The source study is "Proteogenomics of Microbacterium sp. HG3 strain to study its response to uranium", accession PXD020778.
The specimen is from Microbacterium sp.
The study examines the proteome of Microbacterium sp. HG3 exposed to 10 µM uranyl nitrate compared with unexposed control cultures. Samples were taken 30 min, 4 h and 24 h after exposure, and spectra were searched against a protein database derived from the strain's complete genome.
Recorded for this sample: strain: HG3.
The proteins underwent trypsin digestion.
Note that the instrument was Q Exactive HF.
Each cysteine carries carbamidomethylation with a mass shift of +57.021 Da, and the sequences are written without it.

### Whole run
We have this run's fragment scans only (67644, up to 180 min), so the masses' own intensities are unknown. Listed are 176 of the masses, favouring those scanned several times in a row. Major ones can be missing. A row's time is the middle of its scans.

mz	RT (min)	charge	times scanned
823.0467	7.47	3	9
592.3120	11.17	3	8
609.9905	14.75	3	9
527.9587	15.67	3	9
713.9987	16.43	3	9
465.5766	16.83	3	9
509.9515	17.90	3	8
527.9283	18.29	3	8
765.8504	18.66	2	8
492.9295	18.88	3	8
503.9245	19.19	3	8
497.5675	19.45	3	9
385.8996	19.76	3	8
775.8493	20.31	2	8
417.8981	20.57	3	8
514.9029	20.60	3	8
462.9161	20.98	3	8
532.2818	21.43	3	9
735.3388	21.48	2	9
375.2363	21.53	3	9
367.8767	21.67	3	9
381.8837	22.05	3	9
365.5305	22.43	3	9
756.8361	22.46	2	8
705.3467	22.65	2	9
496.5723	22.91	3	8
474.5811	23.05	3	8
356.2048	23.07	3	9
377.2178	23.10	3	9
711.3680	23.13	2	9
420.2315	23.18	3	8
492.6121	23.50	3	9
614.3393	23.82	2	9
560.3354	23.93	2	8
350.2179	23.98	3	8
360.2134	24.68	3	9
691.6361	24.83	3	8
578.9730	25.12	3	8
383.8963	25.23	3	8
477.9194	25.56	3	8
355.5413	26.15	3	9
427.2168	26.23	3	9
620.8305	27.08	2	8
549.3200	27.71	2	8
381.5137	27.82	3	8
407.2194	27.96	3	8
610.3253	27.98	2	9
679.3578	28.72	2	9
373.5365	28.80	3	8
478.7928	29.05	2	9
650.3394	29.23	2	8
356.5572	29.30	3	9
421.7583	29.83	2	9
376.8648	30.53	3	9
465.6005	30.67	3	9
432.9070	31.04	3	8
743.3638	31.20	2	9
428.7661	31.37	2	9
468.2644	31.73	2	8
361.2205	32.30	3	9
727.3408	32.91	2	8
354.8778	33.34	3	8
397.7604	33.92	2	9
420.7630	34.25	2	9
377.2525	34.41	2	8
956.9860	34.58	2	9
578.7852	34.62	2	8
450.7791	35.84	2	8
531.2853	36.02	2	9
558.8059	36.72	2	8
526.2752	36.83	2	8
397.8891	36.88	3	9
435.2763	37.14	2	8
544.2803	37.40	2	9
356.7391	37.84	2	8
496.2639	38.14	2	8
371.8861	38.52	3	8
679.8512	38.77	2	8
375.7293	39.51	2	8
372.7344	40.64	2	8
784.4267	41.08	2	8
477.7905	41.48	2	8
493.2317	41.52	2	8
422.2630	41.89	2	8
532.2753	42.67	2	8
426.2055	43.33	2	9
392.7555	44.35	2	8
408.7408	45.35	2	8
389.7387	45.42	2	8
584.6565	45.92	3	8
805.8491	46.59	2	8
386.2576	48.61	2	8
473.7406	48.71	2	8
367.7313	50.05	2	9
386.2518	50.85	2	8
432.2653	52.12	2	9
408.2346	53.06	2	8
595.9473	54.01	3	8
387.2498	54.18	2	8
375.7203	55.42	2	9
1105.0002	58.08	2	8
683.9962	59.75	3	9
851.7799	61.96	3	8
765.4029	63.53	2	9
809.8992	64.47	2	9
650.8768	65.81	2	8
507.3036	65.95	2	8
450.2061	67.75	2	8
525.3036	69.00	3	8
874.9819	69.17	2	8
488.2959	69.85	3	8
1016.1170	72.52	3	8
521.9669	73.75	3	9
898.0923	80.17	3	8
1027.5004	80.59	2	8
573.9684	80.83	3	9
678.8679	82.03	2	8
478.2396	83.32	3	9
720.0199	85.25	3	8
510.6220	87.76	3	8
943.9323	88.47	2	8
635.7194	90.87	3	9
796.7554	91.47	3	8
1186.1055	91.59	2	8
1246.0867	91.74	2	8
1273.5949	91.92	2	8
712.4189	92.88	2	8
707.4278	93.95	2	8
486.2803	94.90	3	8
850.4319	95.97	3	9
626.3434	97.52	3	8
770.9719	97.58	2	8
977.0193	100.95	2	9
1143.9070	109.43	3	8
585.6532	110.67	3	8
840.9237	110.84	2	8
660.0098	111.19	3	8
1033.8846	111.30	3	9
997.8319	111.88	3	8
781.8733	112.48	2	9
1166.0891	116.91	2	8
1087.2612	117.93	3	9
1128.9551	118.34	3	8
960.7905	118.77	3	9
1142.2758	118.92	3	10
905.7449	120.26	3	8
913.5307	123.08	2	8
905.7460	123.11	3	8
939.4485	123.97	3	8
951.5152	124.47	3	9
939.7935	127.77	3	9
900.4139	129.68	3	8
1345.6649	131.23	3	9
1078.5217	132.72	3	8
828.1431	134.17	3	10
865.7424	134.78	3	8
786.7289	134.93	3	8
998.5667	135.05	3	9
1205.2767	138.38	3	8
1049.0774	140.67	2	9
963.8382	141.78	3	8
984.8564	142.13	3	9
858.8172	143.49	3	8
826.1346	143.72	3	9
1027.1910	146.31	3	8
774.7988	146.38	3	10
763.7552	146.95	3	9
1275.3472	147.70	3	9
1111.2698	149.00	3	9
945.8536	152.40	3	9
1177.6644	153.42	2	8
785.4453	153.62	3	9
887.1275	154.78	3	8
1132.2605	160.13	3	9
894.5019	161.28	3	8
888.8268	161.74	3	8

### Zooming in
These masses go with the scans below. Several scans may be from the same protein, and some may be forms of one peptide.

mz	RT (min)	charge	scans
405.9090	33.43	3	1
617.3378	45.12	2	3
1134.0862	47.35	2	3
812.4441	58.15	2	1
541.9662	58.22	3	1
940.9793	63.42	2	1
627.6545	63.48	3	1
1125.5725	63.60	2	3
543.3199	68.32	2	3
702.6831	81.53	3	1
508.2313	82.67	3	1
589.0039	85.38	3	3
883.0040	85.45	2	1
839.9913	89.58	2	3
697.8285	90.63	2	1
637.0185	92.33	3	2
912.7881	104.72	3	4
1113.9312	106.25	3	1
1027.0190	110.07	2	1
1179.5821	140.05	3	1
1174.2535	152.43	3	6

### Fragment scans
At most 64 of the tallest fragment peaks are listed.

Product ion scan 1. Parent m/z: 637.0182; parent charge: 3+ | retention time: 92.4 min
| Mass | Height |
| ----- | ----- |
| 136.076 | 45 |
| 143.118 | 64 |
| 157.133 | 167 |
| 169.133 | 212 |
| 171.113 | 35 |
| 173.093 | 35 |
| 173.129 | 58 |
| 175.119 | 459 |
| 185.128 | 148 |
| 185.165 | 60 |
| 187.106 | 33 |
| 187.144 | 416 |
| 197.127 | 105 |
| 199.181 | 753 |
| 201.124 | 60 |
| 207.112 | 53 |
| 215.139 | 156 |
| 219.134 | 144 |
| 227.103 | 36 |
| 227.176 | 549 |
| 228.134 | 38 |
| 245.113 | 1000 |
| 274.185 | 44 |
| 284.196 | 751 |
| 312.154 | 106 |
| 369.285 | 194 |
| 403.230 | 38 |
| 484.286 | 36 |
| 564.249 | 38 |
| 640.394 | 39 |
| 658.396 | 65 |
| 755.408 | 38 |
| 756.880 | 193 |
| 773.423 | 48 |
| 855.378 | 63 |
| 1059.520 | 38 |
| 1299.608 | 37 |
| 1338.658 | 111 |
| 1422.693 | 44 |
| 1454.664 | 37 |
Peptide: LLGLPVDEALDDVRIDR
Est. probability: 90%
Labelled peaks: 175.119 (y1), 403.230 (y3), 658.396 (y5), 773.423 (y6), 756.880 (y13++), 227.176 (b2), 284.196 (b3), 640.394 (y5-H2O), 755.408 (y6-H2O), 1299.608 (y11-NH3), 199.181 (a2), 143.118 (internal LG-CO), 157.133 (internal AL-CO), 169.133 (internal PV-CO), 171.113 (internal LG), 185.128 (internal AL), 197.127 (internal PV), 312.154 (internal PVD), 484.286 (internal DVRI)

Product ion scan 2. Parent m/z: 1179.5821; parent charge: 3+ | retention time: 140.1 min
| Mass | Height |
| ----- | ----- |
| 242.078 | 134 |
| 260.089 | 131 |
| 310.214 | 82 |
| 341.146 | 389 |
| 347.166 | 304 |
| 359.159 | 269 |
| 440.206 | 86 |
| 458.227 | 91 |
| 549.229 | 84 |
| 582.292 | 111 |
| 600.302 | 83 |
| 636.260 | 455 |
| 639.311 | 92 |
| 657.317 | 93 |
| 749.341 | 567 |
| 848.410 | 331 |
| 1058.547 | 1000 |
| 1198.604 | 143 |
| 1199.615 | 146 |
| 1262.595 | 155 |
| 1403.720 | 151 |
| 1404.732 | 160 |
Peptide: DGSVVAAGPIVDTLTAETLTDTFGM(+15.99)PIVLSSDDGR
Est. probability: 90%
Labelled peaks: 347.166 (y3), 549.229 (y5), 636.260 (y6), 749.341 (y7), 848.410 (y8), 1058.547 (y10), 1262.595 (y12), 260.089 (b3), 359.159 (b4), 458.227 (b5), 600.302 (b7), 657.317 (b8), 1198.604 (y12-CH4SO), 242.078 (b3-H2O), 341.146 (b4-H2O), 440.206 (b5-H2O), 582.292 (b7-H2O), 639.311 (b8-H2O), 310.214 (internal PIV), 1199.615 (y12-CH4SO iso1)

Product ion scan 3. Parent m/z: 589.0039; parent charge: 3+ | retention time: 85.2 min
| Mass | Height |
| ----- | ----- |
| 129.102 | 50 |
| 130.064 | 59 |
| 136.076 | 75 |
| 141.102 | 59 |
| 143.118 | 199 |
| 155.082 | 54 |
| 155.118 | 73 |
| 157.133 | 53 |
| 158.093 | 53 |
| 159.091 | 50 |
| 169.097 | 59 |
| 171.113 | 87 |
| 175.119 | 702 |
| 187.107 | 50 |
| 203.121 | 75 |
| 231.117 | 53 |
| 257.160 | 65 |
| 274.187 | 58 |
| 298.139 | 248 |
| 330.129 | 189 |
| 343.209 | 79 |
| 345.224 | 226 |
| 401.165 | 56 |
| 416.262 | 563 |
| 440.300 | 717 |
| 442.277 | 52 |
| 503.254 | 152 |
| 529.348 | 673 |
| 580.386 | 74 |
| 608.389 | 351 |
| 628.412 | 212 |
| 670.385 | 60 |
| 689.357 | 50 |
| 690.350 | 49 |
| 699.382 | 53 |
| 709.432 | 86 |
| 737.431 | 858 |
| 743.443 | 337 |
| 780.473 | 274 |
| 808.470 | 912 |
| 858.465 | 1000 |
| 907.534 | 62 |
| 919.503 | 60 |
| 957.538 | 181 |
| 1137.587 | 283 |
Peptide: RAIVPAEAVDDVIAAVR
Est. probability: 99%
Labelled peaks: 175.119 (y1), 274.187 (y2), 345.224 (y3), 416.262 (y4), 529.348 (y5), 628.412 (y6), 743.443 (y7), 858.465 (y8), 957.538 (y9), 440.300 (b4), 608.389 (b6), 737.431 (b7), 808.470 (b8), 907.534 (b9), 1137.587 (b11), 158.093 (y1-NH3), 257.160 (y2-NH3), 709.432 (a7), 780.473 (a8), 141.102 (internal PA-CO), 143.118 (internal AV-CO), 169.097 (internal PA), 171.113 (internal AV), 298.139 (internal PAE), 330.129 (internal VDD), 401.165 (internal AVDD)

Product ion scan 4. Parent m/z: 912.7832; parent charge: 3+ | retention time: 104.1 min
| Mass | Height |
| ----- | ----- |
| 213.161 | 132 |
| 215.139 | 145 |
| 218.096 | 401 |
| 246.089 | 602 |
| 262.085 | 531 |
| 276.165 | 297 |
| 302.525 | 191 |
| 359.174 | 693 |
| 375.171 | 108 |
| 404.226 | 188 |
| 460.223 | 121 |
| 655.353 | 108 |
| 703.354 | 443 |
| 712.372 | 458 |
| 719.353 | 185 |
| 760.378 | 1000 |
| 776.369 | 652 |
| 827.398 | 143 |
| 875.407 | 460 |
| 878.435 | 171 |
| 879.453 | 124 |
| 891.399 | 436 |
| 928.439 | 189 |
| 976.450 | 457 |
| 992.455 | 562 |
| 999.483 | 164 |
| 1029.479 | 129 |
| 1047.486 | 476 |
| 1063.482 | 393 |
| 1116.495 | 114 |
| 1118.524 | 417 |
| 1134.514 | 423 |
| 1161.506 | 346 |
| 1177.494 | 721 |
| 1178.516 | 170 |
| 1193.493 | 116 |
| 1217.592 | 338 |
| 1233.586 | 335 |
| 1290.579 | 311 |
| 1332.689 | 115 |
Peptide: no peptide assigned
Seems to contain ions of: NMITGAAQM(+15.99)DGAILVVAATDGPM(+15.99)AQTR/3 at m/z 912.45, with 246.089 (b2), 276.165 (y2), 359.174 (b3), 404.226 (y3), 460.223 (b4), 719.353 (y6), 776.369 (y7), 891.399 (y8), 1063.482 (y10), 1134.514 (y11), 1177.494 (b12), 1233.586 (y12), 1290.579 (b13)

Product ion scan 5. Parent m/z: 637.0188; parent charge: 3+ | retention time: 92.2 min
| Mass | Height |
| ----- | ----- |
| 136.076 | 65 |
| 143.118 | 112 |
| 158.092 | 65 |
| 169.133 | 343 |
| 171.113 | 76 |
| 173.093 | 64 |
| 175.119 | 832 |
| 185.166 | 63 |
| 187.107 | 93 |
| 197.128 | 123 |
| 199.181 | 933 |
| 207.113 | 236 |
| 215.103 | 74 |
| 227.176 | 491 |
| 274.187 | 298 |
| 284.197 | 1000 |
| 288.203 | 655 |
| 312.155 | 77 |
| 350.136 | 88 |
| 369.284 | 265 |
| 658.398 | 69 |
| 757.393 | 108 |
Same precursor as scan 1 and at about the same time. Recurring here: that scan's b2, b3, y1 and y5.
Peptide: LLGLPVDEALDDVRIDR
Est. probability: 90%
Labelled peaks: 175.119 (y1), 658.398 (y5), 227.176 (b2), 284.197 (b3), 158.092 (y1-NH3), 199.181 (a2), 143.118 (internal LG-CO), 169.133 (internal PV-CO), 171.113 (internal LG), 187.107 (internal VD-CO), 197.128 (internal PV), 215.103 (internal VD), 312.155 (internal PVD)

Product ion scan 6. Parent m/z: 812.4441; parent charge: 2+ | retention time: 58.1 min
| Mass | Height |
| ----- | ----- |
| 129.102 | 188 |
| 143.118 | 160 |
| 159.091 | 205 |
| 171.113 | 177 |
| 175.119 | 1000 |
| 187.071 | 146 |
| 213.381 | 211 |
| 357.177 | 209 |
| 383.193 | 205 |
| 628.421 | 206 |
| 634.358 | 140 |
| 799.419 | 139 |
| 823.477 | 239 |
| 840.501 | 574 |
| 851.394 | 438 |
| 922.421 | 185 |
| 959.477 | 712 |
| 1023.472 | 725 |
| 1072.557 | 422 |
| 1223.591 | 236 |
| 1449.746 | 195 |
Peptide: GLADAGLADPDRIAIR
Est. probability: 90%
Labelled peaks: 175.119 (y1), 628.421 (y5), 840.501 (y7), 634.358 (y12++), 171.113 (b2), 357.177 (b4), 1449.746 (b15), 823.477 (y7-NH3), 143.118 (a2)
Probably mixed in: EGITSITASM(+15.99)IEEAR/2 at m/z 812.40, with 187.071 (b2), 851.394 (y7), 922.421 (y8), 1023.472 (y9), 1223.591 (y11)

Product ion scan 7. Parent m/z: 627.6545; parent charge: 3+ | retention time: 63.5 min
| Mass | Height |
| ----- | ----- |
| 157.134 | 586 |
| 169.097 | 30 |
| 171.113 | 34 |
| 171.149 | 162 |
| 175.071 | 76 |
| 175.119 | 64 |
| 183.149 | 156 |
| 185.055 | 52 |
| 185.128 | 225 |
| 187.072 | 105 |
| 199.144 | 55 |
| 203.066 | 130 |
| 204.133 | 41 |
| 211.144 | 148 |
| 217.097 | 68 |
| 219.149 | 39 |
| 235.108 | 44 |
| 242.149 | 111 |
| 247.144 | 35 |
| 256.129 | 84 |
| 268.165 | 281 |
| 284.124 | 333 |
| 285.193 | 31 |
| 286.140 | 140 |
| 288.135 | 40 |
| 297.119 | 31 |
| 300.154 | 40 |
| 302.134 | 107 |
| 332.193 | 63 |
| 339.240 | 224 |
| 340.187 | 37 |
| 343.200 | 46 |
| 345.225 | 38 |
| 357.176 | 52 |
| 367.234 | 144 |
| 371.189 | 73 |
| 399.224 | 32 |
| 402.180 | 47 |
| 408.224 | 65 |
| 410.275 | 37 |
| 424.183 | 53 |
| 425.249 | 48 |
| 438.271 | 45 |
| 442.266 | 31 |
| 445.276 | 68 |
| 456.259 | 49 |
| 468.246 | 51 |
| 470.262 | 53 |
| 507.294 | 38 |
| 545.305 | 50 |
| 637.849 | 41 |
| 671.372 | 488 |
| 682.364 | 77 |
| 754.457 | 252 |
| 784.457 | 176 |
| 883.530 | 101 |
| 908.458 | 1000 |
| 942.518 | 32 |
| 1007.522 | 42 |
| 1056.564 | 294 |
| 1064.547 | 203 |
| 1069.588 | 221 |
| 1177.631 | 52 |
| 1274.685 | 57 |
Peptide: DSVFSAPLGVPEHAEVAR
Est. probability: 99%
Labelled peaks: 175.119 (y1), 345.225 (y3), 545.305 (y5), 682.364 (y6), 908.458 (y8), 1007.522 (y9), 1064.547 (y10), 1177.631 (y11), 1274.685 (y12), 637.849 (y12++), 203.066 (b2), 302.134 (b3), 456.259 (y4-H2O), 185.055 (b2-H2O), 284.124 (b3-H2O), 175.071 (a2), 256.129 (internal SAP), 268.165 (internal PLG), 300.154 (internal AEV), 367.234 (internal PLGV)
Probably mixed in: AIGEVLPELQGK/2 at m/z 627.36, with 185.128 (b2), 204.133 (y2), 242.149 (b3), 332.193 (y3), 371.189 (b4), 445.276 (y4), 470.262 (b5), 671.372 (y6), 784.457 (y7), 883.530 (y8), 1069.588 (y10)

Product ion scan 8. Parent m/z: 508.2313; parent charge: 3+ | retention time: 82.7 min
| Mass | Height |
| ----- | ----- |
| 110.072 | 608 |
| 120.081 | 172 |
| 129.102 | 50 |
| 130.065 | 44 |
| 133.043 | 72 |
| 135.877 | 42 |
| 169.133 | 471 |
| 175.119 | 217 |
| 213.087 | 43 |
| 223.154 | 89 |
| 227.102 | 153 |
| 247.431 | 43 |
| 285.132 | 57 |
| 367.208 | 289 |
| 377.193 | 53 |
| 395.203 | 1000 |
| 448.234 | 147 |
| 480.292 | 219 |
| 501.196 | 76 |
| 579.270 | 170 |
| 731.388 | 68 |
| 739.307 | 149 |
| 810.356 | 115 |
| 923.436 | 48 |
Peptide: VDGNDVLACMAAMR
Est. probability: 99%
Labelled peaks: 175.119 (y1), 377.193 (y3), 448.234 (y4), 579.270 (y5), 739.307 (y6), 810.356 (y7), 923.436 (y8), 501.196 (b5), 133.043 (C(cam) immonium)

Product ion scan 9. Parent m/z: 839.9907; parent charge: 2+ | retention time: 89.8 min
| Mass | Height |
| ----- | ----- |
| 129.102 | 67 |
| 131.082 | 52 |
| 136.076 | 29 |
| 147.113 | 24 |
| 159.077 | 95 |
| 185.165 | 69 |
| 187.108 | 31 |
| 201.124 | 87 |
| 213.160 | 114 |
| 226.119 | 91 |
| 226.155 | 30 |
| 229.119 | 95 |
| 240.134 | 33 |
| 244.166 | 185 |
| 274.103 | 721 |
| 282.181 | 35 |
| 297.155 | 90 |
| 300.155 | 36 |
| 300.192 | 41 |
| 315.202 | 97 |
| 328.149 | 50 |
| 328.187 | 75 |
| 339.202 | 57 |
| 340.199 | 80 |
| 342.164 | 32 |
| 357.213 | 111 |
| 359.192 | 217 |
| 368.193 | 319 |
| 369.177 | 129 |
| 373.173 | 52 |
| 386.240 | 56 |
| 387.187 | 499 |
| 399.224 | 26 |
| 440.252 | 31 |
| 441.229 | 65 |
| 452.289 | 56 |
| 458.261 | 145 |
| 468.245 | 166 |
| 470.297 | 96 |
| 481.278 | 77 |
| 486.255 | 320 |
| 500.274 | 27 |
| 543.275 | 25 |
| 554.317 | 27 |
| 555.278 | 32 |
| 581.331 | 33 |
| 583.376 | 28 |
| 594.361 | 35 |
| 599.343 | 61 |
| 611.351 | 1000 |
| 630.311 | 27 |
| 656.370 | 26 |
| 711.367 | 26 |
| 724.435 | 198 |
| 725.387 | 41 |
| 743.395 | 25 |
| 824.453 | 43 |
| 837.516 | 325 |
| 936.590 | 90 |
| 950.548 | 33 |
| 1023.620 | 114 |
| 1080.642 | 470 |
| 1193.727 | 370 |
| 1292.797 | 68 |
Peptide: SADLVIGSVLIPGAAAPK
Est. probability: 99%
Labelled peaks: 147.113 (y1), 244.166 (y2), 315.202 (y3), 386.240 (y4), 611.351 (y7), 724.435 (y8), 837.516 (y9), 936.590 (y10), 1023.620 (y11), 1080.642 (y12), 1193.727 (y13), 1292.797 (y14), 159.077 (b2), 274.103 (b3), 387.187 (b4), 486.255 (b5), 599.343 (b6), 743.395 (b8), 129.102 (y1-H2O), 226.155 (y2-H2O), 440.252 (y5-NH3), 369.177 (b4-H2O), 468.245 (b5-H2O), 581.331 (b6-H2O), 725.387 (b8-H2O), 824.453 (b9-H2O), 131.082 (a2), 359.192 (a4), 458.261 (a5), 185.165 (internal LV-CO), 187.108 (internal SV), 201.124 (internal DL-CO), 213.160 (internal LV), 226.119 (internal PGA), 229.119 (internal DL), 240.134 (internal AAP), 282.181 (internal SVL-H2O), 297.155 (internal PGAA), 300.155 (internal ADL), 300.192 (internal SVL), 328.187 (internal DLV), 339.202 (internal IPGA), 357.213 (internal VIGS), 368.193 (internal PGAAA), 399.224 (internal ADLV)

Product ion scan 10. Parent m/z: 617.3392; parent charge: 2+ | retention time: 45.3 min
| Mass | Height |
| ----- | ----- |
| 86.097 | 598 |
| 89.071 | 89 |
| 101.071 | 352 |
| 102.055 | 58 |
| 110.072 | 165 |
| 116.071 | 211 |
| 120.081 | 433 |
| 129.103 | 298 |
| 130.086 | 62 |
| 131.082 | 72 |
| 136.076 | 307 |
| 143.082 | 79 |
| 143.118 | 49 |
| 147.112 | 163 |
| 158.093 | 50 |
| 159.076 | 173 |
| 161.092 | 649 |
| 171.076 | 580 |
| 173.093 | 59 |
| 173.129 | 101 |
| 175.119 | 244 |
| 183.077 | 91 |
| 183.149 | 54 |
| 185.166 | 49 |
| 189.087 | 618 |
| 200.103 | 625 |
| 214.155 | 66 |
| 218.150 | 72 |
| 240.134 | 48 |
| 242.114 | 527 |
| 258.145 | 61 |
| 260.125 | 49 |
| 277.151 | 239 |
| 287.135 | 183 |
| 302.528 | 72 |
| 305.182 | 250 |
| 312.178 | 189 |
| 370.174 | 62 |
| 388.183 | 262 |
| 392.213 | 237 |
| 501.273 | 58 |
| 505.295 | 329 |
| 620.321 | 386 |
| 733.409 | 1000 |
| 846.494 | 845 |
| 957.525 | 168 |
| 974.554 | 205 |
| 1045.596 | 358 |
Peptide: TSAQIIDLSSAK
Est. probability: 99%
Labelled peaks: 147.112 (y1), 218.150 (y2), 305.182 (y3), 392.213 (y4), 505.295 (y5), 620.321 (y6), 733.409 (y7), 846.494 (y8), 974.554 (y9), 1045.596 (y10), 189.087 (b2), 260.125 (b3), 388.183 (b4), 501.273 (b5), 129.103 (y1-H2O), 130.086 (y1-NH3), 957.525 (y9-NH3), 171.076 (b2-H2O), 242.114 (b3-H2O), 370.174 (b4-H2O), 161.092 (a2), 131.082 (internal SA-CO), 159.076 (internal SA), 200.103 (internal AQ), 287.135 (internal SAQ), 86.097 (L/I immonium), 101.071 (Q immonium)

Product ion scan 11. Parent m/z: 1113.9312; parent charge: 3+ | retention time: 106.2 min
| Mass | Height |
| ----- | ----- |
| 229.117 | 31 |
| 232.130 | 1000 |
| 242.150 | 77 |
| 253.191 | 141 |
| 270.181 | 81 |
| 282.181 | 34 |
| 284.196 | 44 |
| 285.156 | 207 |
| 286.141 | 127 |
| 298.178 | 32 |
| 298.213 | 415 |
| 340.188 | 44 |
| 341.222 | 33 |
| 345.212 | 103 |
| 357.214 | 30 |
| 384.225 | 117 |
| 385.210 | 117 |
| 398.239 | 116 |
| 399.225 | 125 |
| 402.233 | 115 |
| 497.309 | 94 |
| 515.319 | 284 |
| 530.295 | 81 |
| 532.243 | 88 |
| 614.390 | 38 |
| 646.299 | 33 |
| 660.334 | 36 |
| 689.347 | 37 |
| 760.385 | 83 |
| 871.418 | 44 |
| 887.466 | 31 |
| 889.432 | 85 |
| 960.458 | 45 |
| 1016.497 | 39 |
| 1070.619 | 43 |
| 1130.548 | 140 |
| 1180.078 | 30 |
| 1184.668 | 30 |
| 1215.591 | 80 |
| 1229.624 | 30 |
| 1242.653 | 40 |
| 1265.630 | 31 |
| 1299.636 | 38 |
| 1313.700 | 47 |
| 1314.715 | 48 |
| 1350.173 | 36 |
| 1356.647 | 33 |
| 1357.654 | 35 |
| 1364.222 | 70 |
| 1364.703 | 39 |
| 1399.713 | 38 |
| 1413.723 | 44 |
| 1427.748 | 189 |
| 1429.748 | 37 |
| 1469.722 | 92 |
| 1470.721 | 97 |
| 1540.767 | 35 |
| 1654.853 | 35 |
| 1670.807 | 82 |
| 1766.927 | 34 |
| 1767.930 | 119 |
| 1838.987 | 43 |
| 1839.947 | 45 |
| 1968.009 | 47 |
Peptide: ALIPTFGEKLNENPELAEKSTEATAAVLGINV
Est. probability: 90%
Labelled peaks: 232.130 (y2), 345.212 (y3), 402.233 (y4), 515.319 (y5), 614.390 (y6), 298.213 (b3), 1070.619 (b10), 1184.668 (b11), 1313.700 (b12), 1427.748 (b13), 1766.927 (b16), 384.225 (y4-H2O), 385.210 (y4-NH3), 1413.723 (y27-H2O++), 242.150 (internal AAV), 270.181 (internal VLG), 284.196 (internal AVL), 285.156 (internal GIN), 340.188 (internal PEL), 398.239 (internal LGIN), 660.334 (internal PTFGEK)

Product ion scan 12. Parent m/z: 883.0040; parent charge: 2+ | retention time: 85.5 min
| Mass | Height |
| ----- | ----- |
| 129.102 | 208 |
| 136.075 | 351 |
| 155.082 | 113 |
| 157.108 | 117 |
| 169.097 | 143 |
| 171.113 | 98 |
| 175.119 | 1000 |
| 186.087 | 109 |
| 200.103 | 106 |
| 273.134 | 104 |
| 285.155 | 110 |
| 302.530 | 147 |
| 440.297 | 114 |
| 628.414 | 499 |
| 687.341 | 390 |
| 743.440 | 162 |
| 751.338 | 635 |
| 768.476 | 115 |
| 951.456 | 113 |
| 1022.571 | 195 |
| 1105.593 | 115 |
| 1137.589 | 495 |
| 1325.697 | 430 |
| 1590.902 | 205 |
The same neutral mass as scan 3, in a different charge state and at about the same time. The peaks in common include that scan's b4, b11, y1, y6 and y7.
Peptide: RAIVPAEAVDDVIAAVR
Est. probability: 90%
Labelled peaks: 175.119 (y1), 628.414 (y6), 743.440 (y7), 1325.697 (y13), 440.297 (b4), 1022.571 (b10), 1137.589 (b11), 1590.902 (b16), 157.108 (y1-H2O), 169.097 (internal PA), 171.113 (internal AV)

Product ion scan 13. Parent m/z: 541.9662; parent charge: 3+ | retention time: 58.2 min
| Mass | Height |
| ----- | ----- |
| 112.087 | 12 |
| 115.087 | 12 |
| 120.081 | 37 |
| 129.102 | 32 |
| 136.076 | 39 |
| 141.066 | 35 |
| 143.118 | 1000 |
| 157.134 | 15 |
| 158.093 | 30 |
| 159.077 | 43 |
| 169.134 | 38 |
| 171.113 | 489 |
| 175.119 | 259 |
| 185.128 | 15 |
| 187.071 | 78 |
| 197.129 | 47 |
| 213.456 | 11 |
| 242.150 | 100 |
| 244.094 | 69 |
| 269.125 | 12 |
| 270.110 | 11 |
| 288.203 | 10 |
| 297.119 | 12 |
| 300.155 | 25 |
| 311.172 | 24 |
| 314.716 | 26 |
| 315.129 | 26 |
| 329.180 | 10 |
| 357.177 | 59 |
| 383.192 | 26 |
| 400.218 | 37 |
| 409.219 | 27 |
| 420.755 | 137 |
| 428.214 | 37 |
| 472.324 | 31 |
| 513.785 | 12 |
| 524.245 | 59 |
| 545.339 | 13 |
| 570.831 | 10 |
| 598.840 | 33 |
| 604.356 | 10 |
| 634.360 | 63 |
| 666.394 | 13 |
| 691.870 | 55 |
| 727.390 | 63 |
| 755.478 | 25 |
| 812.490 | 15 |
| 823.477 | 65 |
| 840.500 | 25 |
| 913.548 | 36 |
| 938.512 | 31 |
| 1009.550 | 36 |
The same neutral mass as scan 6, at another charge and at about the same time. Recurring here: scan 6's b2, b4, y1, y7 and y12++.
Peptide: GLADAGLADPDRIAIR
Est. probability: 99%
Labelled peaks: 175.119 (y1), 288.203 (y2), 472.324 (y4), 314.716 (y5++), 840.500 (y7), 420.755 (y7++), 513.785 (y9++), 598.840 (y11++), 634.360 (y12++), 691.870 (y13++), 727.390 (y14++), 171.113 (b2), 242.150 (b3), 357.177 (b4), 428.214 (b5), 158.093 (y1-NH3), 823.477 (y7-NH3), 938.512 (y8-NH3), 1009.550 (y9-NH3), 143.118 (a2), 329.180 (a4), 400.218 (a5), 157.134 (internal LA-CO), 159.077 (internal AD-CO), 185.128 (internal LA), 187.071 (internal AD), 244.094 (internal DAG), 300.155 (internal LAD), 315.129 (internal ADAG), 666.394 (internal PDRIAI), 112.087 (R-NH3 immonium)

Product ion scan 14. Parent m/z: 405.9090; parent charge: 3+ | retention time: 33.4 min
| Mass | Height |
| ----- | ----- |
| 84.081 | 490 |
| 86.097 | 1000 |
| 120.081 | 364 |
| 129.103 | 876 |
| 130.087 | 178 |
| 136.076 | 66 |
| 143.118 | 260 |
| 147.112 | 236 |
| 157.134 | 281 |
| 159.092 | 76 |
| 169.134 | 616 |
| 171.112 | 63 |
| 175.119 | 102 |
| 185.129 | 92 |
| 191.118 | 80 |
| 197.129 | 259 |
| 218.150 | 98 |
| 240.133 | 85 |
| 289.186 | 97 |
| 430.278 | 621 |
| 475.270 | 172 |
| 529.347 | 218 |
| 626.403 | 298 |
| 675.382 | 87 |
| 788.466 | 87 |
Peptide: VAEKLTVWAAK
Est. probability: 99%
Labelled peaks: 147.112 (y1), 218.150 (y2), 289.186 (y3), 475.270 (y4), 675.382 (y6), 788.466 (y7), 171.112 (b2), 129.103 (y1-H2O), 130.087 (y1-NH3), 143.118 (a2), 84.081 (K-NH3 immonium), 86.097 (L/I immonium), 159.092 (W immonium)

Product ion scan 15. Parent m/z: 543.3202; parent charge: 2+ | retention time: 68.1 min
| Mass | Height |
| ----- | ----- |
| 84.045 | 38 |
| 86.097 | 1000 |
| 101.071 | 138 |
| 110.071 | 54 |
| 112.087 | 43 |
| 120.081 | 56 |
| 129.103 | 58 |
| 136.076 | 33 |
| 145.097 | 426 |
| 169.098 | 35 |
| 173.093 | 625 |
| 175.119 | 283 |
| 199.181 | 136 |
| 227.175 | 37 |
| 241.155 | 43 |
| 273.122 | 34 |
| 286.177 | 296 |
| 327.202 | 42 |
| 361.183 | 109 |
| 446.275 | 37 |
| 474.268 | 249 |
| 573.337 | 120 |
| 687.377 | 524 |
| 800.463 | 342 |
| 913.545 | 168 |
Peptide: TALLNVLADR
Est. probability: 99%
Labelled peaks: 175.119 (y1), 361.183 (y3), 474.268 (y4), 573.337 (y5), 687.377 (y6), 800.463 (y7), 913.545 (y8), 173.093 (b2), 286.177 (b3), 273.122 (y2-NH3), 145.097 (a2), 199.181 (internal LL-CO), 227.175 (internal LL), 327.202 (internal LNV), 86.097 (L/I immonium), 112.087 (R-NH3 immonium)

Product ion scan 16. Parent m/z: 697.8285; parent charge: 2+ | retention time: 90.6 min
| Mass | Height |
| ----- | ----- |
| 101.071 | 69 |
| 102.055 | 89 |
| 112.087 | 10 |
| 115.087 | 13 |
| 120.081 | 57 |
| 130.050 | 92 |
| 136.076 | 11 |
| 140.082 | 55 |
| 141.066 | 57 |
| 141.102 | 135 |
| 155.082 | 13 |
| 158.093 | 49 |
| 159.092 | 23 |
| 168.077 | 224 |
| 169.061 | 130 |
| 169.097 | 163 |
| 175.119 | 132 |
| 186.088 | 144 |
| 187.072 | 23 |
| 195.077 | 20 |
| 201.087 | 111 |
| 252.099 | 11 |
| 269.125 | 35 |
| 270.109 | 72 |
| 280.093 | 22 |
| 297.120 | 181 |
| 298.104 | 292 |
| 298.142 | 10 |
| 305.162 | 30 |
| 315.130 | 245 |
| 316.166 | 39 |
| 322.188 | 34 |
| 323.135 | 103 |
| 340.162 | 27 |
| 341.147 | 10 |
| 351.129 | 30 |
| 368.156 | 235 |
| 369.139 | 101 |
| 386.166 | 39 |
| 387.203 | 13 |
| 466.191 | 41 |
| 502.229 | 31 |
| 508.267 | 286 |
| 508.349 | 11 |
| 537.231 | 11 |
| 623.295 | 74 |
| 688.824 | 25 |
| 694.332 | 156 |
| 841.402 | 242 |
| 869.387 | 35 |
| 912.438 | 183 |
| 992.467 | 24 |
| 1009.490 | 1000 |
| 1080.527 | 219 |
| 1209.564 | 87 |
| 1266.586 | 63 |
Peptide: QGEAPAFADWFR
Est. probability: 99%
Labelled peaks: 175.119 (y1), 322.188 (y2), 508.267 (y3), 623.295 (y4), 694.332 (y5), 841.402 (y6), 912.438 (y7), 1009.490 (y8), 1080.527 (y9), 1209.564 (y10), 1266.586 (y11), 186.088 (b2), 315.130 (b3), 386.166 (b4), 305.162 (y2-NH3), 992.467 (y8-NH3), 168.077 (b2-H2O), 169.061 (b2-NH3), 297.120 (b3-H2O), 298.104 (b3-NH3), 368.156 (b4-H2O), 369.139 (b4-NH3), 466.191 (b5-NH3), 537.231 (b6-NH3), 869.387 (b9-H2O), 101.071 (a1), 158.093 (a2), 688.824 (parent-H2O++), 141.102 (internal AP-CO), 169.097 (internal AP), 187.072 (internal GE), 201.087 (internal EA), 298.142 (internal EAP), 316.166 (internal PAF), 387.203 (internal APAF), 502.229 (internal PAFAD), 102.055 (E immonium), 112.087 (R-NH3 immonium), 120.081 (F immonium), 159.092 (W immonium)

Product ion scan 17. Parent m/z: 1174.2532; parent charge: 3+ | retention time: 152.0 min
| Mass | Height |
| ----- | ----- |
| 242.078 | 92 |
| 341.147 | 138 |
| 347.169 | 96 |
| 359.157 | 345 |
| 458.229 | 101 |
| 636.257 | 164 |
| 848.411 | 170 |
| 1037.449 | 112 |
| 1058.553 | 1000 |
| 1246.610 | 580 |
Against scan 2, the neutral mass is about 15.99 Da lighter. The peaks in common include scan 2's b4, b5, y3, y6, y8 and y10. Shifted by that mass: scan 2's y12 to 1246.610.
Peptide: DGSVVAAGPIVDTLTAETLTDTFGMPIVLSSDDGR
Est. probability: 60%
Labelled peaks: 347.169 (y3), 636.257 (y6), 848.411 (y8), 1058.553 (y10), 1246.610 (y12), 359.157 (b4), 458.229 (b5), 242.078 (b3-H2O), 341.147 (b4-H2O)

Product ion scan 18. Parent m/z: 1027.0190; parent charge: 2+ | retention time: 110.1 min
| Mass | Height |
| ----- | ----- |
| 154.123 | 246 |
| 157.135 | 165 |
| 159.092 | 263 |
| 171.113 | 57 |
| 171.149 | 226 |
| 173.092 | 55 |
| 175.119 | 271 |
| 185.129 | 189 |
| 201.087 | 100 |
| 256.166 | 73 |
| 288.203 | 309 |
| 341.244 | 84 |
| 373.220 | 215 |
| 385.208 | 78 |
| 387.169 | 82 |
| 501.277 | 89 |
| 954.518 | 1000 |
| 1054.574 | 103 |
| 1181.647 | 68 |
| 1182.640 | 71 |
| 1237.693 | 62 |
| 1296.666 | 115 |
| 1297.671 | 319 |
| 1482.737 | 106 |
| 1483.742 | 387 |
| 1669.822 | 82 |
Peptide: AIAEWWDQVPWAVQPTR
Est. probability: 99%
Labelled peaks: 175.119 (y1), 373.220 (y3), 501.277 (y4), 954.518 (y8), 1181.647 (y10), 1296.666 (y11), 1482.737 (y12), 185.129 (b2), 256.166 (b3), 385.208 (b4), 157.135 (a2), 171.113 (internal AV), 173.092 (internal AE-CO), 201.087 (internal AE), 387.169 (internal AEW), 159.092 (W immonium)

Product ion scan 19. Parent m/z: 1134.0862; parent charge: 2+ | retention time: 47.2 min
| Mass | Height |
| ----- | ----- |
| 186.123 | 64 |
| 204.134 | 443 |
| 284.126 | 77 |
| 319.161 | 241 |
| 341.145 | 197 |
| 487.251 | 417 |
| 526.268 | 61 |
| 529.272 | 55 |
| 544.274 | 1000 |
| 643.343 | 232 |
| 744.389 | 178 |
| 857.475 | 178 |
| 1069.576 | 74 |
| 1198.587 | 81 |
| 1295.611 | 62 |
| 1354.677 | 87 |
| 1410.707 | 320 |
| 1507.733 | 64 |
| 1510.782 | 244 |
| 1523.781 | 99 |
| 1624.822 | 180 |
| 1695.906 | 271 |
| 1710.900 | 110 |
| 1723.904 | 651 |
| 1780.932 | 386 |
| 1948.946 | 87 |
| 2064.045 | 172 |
Peptide: ANGSQVTVGVRPEDITVGPADGK
Est. probability: 99%
Labelled peaks: 204.134 (y2), 319.161 (y3), 487.251 (y5), 544.274 (y6), 643.343 (y7), 744.389 (y8), 857.475 (y9), 1198.587 (y12), 1354.677 (y13), 1510.782 (y15), 1710.900 (y17), 1069.576 (b11), 1410.707 (b14), 1523.781 (b15), 1624.822 (b16), 1723.904 (b17), 1780.932 (b18), 2064.045 (b21), 186.123 (y2-H2O), 526.268 (y6-H2O), 1695.906 (a17), 284.126 (internal PAD), 341.145 (internal GPAD)

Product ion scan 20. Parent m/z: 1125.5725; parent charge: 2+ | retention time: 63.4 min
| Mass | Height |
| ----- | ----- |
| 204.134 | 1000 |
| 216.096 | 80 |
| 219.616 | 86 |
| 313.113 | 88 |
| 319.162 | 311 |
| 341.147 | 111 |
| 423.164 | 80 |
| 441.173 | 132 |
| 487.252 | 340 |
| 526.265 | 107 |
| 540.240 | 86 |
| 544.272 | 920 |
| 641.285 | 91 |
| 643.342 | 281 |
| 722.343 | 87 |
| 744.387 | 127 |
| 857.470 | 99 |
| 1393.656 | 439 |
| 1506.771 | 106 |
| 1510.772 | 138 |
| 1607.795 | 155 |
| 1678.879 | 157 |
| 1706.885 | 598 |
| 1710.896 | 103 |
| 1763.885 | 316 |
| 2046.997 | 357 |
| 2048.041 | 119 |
Against scan 19, the neutral mass is about 17.03 Da lighter. The peaks in common include that scan's y3, y5, y6, y7, y8, y9, y15 and y17. Moved by the same mass: that scan's b14 to 1393.656, b15 to 1506.771, b16 to 1607.795, b17 to 1706.885, b18 to 1763.885.
Peptide: AN(-17.03)GSQVTVGVRPEDITVGPADGK
Est. probability: 70%
Labelled peaks: 204.134 (y2), 319.162 (y3), 487.252 (y5), 544.272 (y6), 643.342 (y7), 744.387 (y8), 857.470 (y9), 1510.772 (y15), 1710.896 (y17), 313.113 (b4), 441.173 (b5), 540.240 (b6), 641.285 (b7), 1393.656 (b14), 1506.771 (b15), 1607.795 (b16), 1706.885 (b17), 1763.885 (b18), 2046.997 (b21), 526.265 (y6-H2O), 423.164 (b5-H2O), 722.343 (b8-H2O), 1678.879 (a17), 216.096 (internal SQ), 341.147 (internal GPAD)

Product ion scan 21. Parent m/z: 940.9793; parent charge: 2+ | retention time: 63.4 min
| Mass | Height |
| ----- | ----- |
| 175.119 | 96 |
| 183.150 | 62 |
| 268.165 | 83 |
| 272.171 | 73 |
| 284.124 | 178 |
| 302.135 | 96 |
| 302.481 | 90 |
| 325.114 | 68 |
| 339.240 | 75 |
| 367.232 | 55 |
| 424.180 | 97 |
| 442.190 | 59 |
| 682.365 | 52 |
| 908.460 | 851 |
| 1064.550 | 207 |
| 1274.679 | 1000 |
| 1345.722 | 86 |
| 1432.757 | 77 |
The same neutral mass as scan 7, in a different charge state and at about the same time. Shared peaks include that scan's b3, y1, y6, y8, y10 and y12.
Peptide: DSVFSAPLGVPEHAEVAR
Est. probability: 90%
Labelled peaks: 175.119 (y1), 682.365 (y6), 908.460 (y8), 1064.550 (y10), 1274.679 (y12), 1345.722 (y13), 1432.757 (y14), 302.135 (b3), 284.124 (b3-H2O), 268.165 (internal PLG), 367.232 (internal PLGV)

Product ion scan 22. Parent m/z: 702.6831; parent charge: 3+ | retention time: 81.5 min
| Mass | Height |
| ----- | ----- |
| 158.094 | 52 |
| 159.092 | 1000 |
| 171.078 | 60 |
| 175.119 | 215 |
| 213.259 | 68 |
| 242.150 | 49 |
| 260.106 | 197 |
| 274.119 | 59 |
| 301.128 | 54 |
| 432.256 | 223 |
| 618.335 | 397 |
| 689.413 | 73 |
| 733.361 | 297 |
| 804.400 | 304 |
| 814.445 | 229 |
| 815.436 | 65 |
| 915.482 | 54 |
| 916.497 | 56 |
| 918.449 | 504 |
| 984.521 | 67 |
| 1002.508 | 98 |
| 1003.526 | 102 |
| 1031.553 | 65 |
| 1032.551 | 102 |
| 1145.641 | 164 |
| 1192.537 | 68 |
Peptide: STDRLAGLTSWNADWSGLR
Est. probability: 99%
Labelled peaks: 175.119 (y1), 432.256 (y4), 618.335 (y5), 733.361 (y6), 804.400 (y7), 918.449 (y8), 814.445 (b8), 915.482 (b9), 1002.508 (b10), 158.094 (y1-NH3), 171.078 (b2-H2O), 984.521 (b10-H2O), 242.150 (internal LAG), 274.119 (internal SW), 301.128 (internal WN), 159.092 (W immonium)

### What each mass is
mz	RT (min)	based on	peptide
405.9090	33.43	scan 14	VAEKLTVWAAK
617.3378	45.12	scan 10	TSAQIIDLSSAK
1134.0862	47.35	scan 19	ANGSQVTVGVRPEDITVGPADGK
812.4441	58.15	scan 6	GLADAGLADPDRIAIR
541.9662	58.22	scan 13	GLADAGLADPDRIAIR
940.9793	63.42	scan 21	DSVFSAPLGVPEHAEVAR
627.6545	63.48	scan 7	DSVFSAPLGVPEHAEVAR
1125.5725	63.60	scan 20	AN(-17.03)GSQVTVGVRPEDITVGPADGK (uncertain)
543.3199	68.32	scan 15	TALLNVLADR
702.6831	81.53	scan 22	STDRLAGLTSWNADWSGLR
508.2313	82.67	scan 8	VDGNDVLACMAAMR
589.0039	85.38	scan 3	RAIVPAEAVDDVIAAVR
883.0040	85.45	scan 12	RAIVPAEAVDDVIAAVR
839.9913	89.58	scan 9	SADLVIGSVLIPGAAAPK
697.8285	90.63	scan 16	QGEAPAFADWFR
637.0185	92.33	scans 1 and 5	LLGLPVDEALDDVRIDR
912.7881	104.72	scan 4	not assigned
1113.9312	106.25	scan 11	ALIPTFGEKLNENPELAEKSTEATAAVLGINV
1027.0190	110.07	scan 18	AIAEWWDQVPWAVQPTR
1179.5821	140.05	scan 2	DGSVVAAGPIVDTLTAETLTDTFGM(+15.99)PIVLSSDDGR
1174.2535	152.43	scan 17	DGSVVAAGPIVDTLTAETLTDTFGMPIVLSSDDGR (uncertain)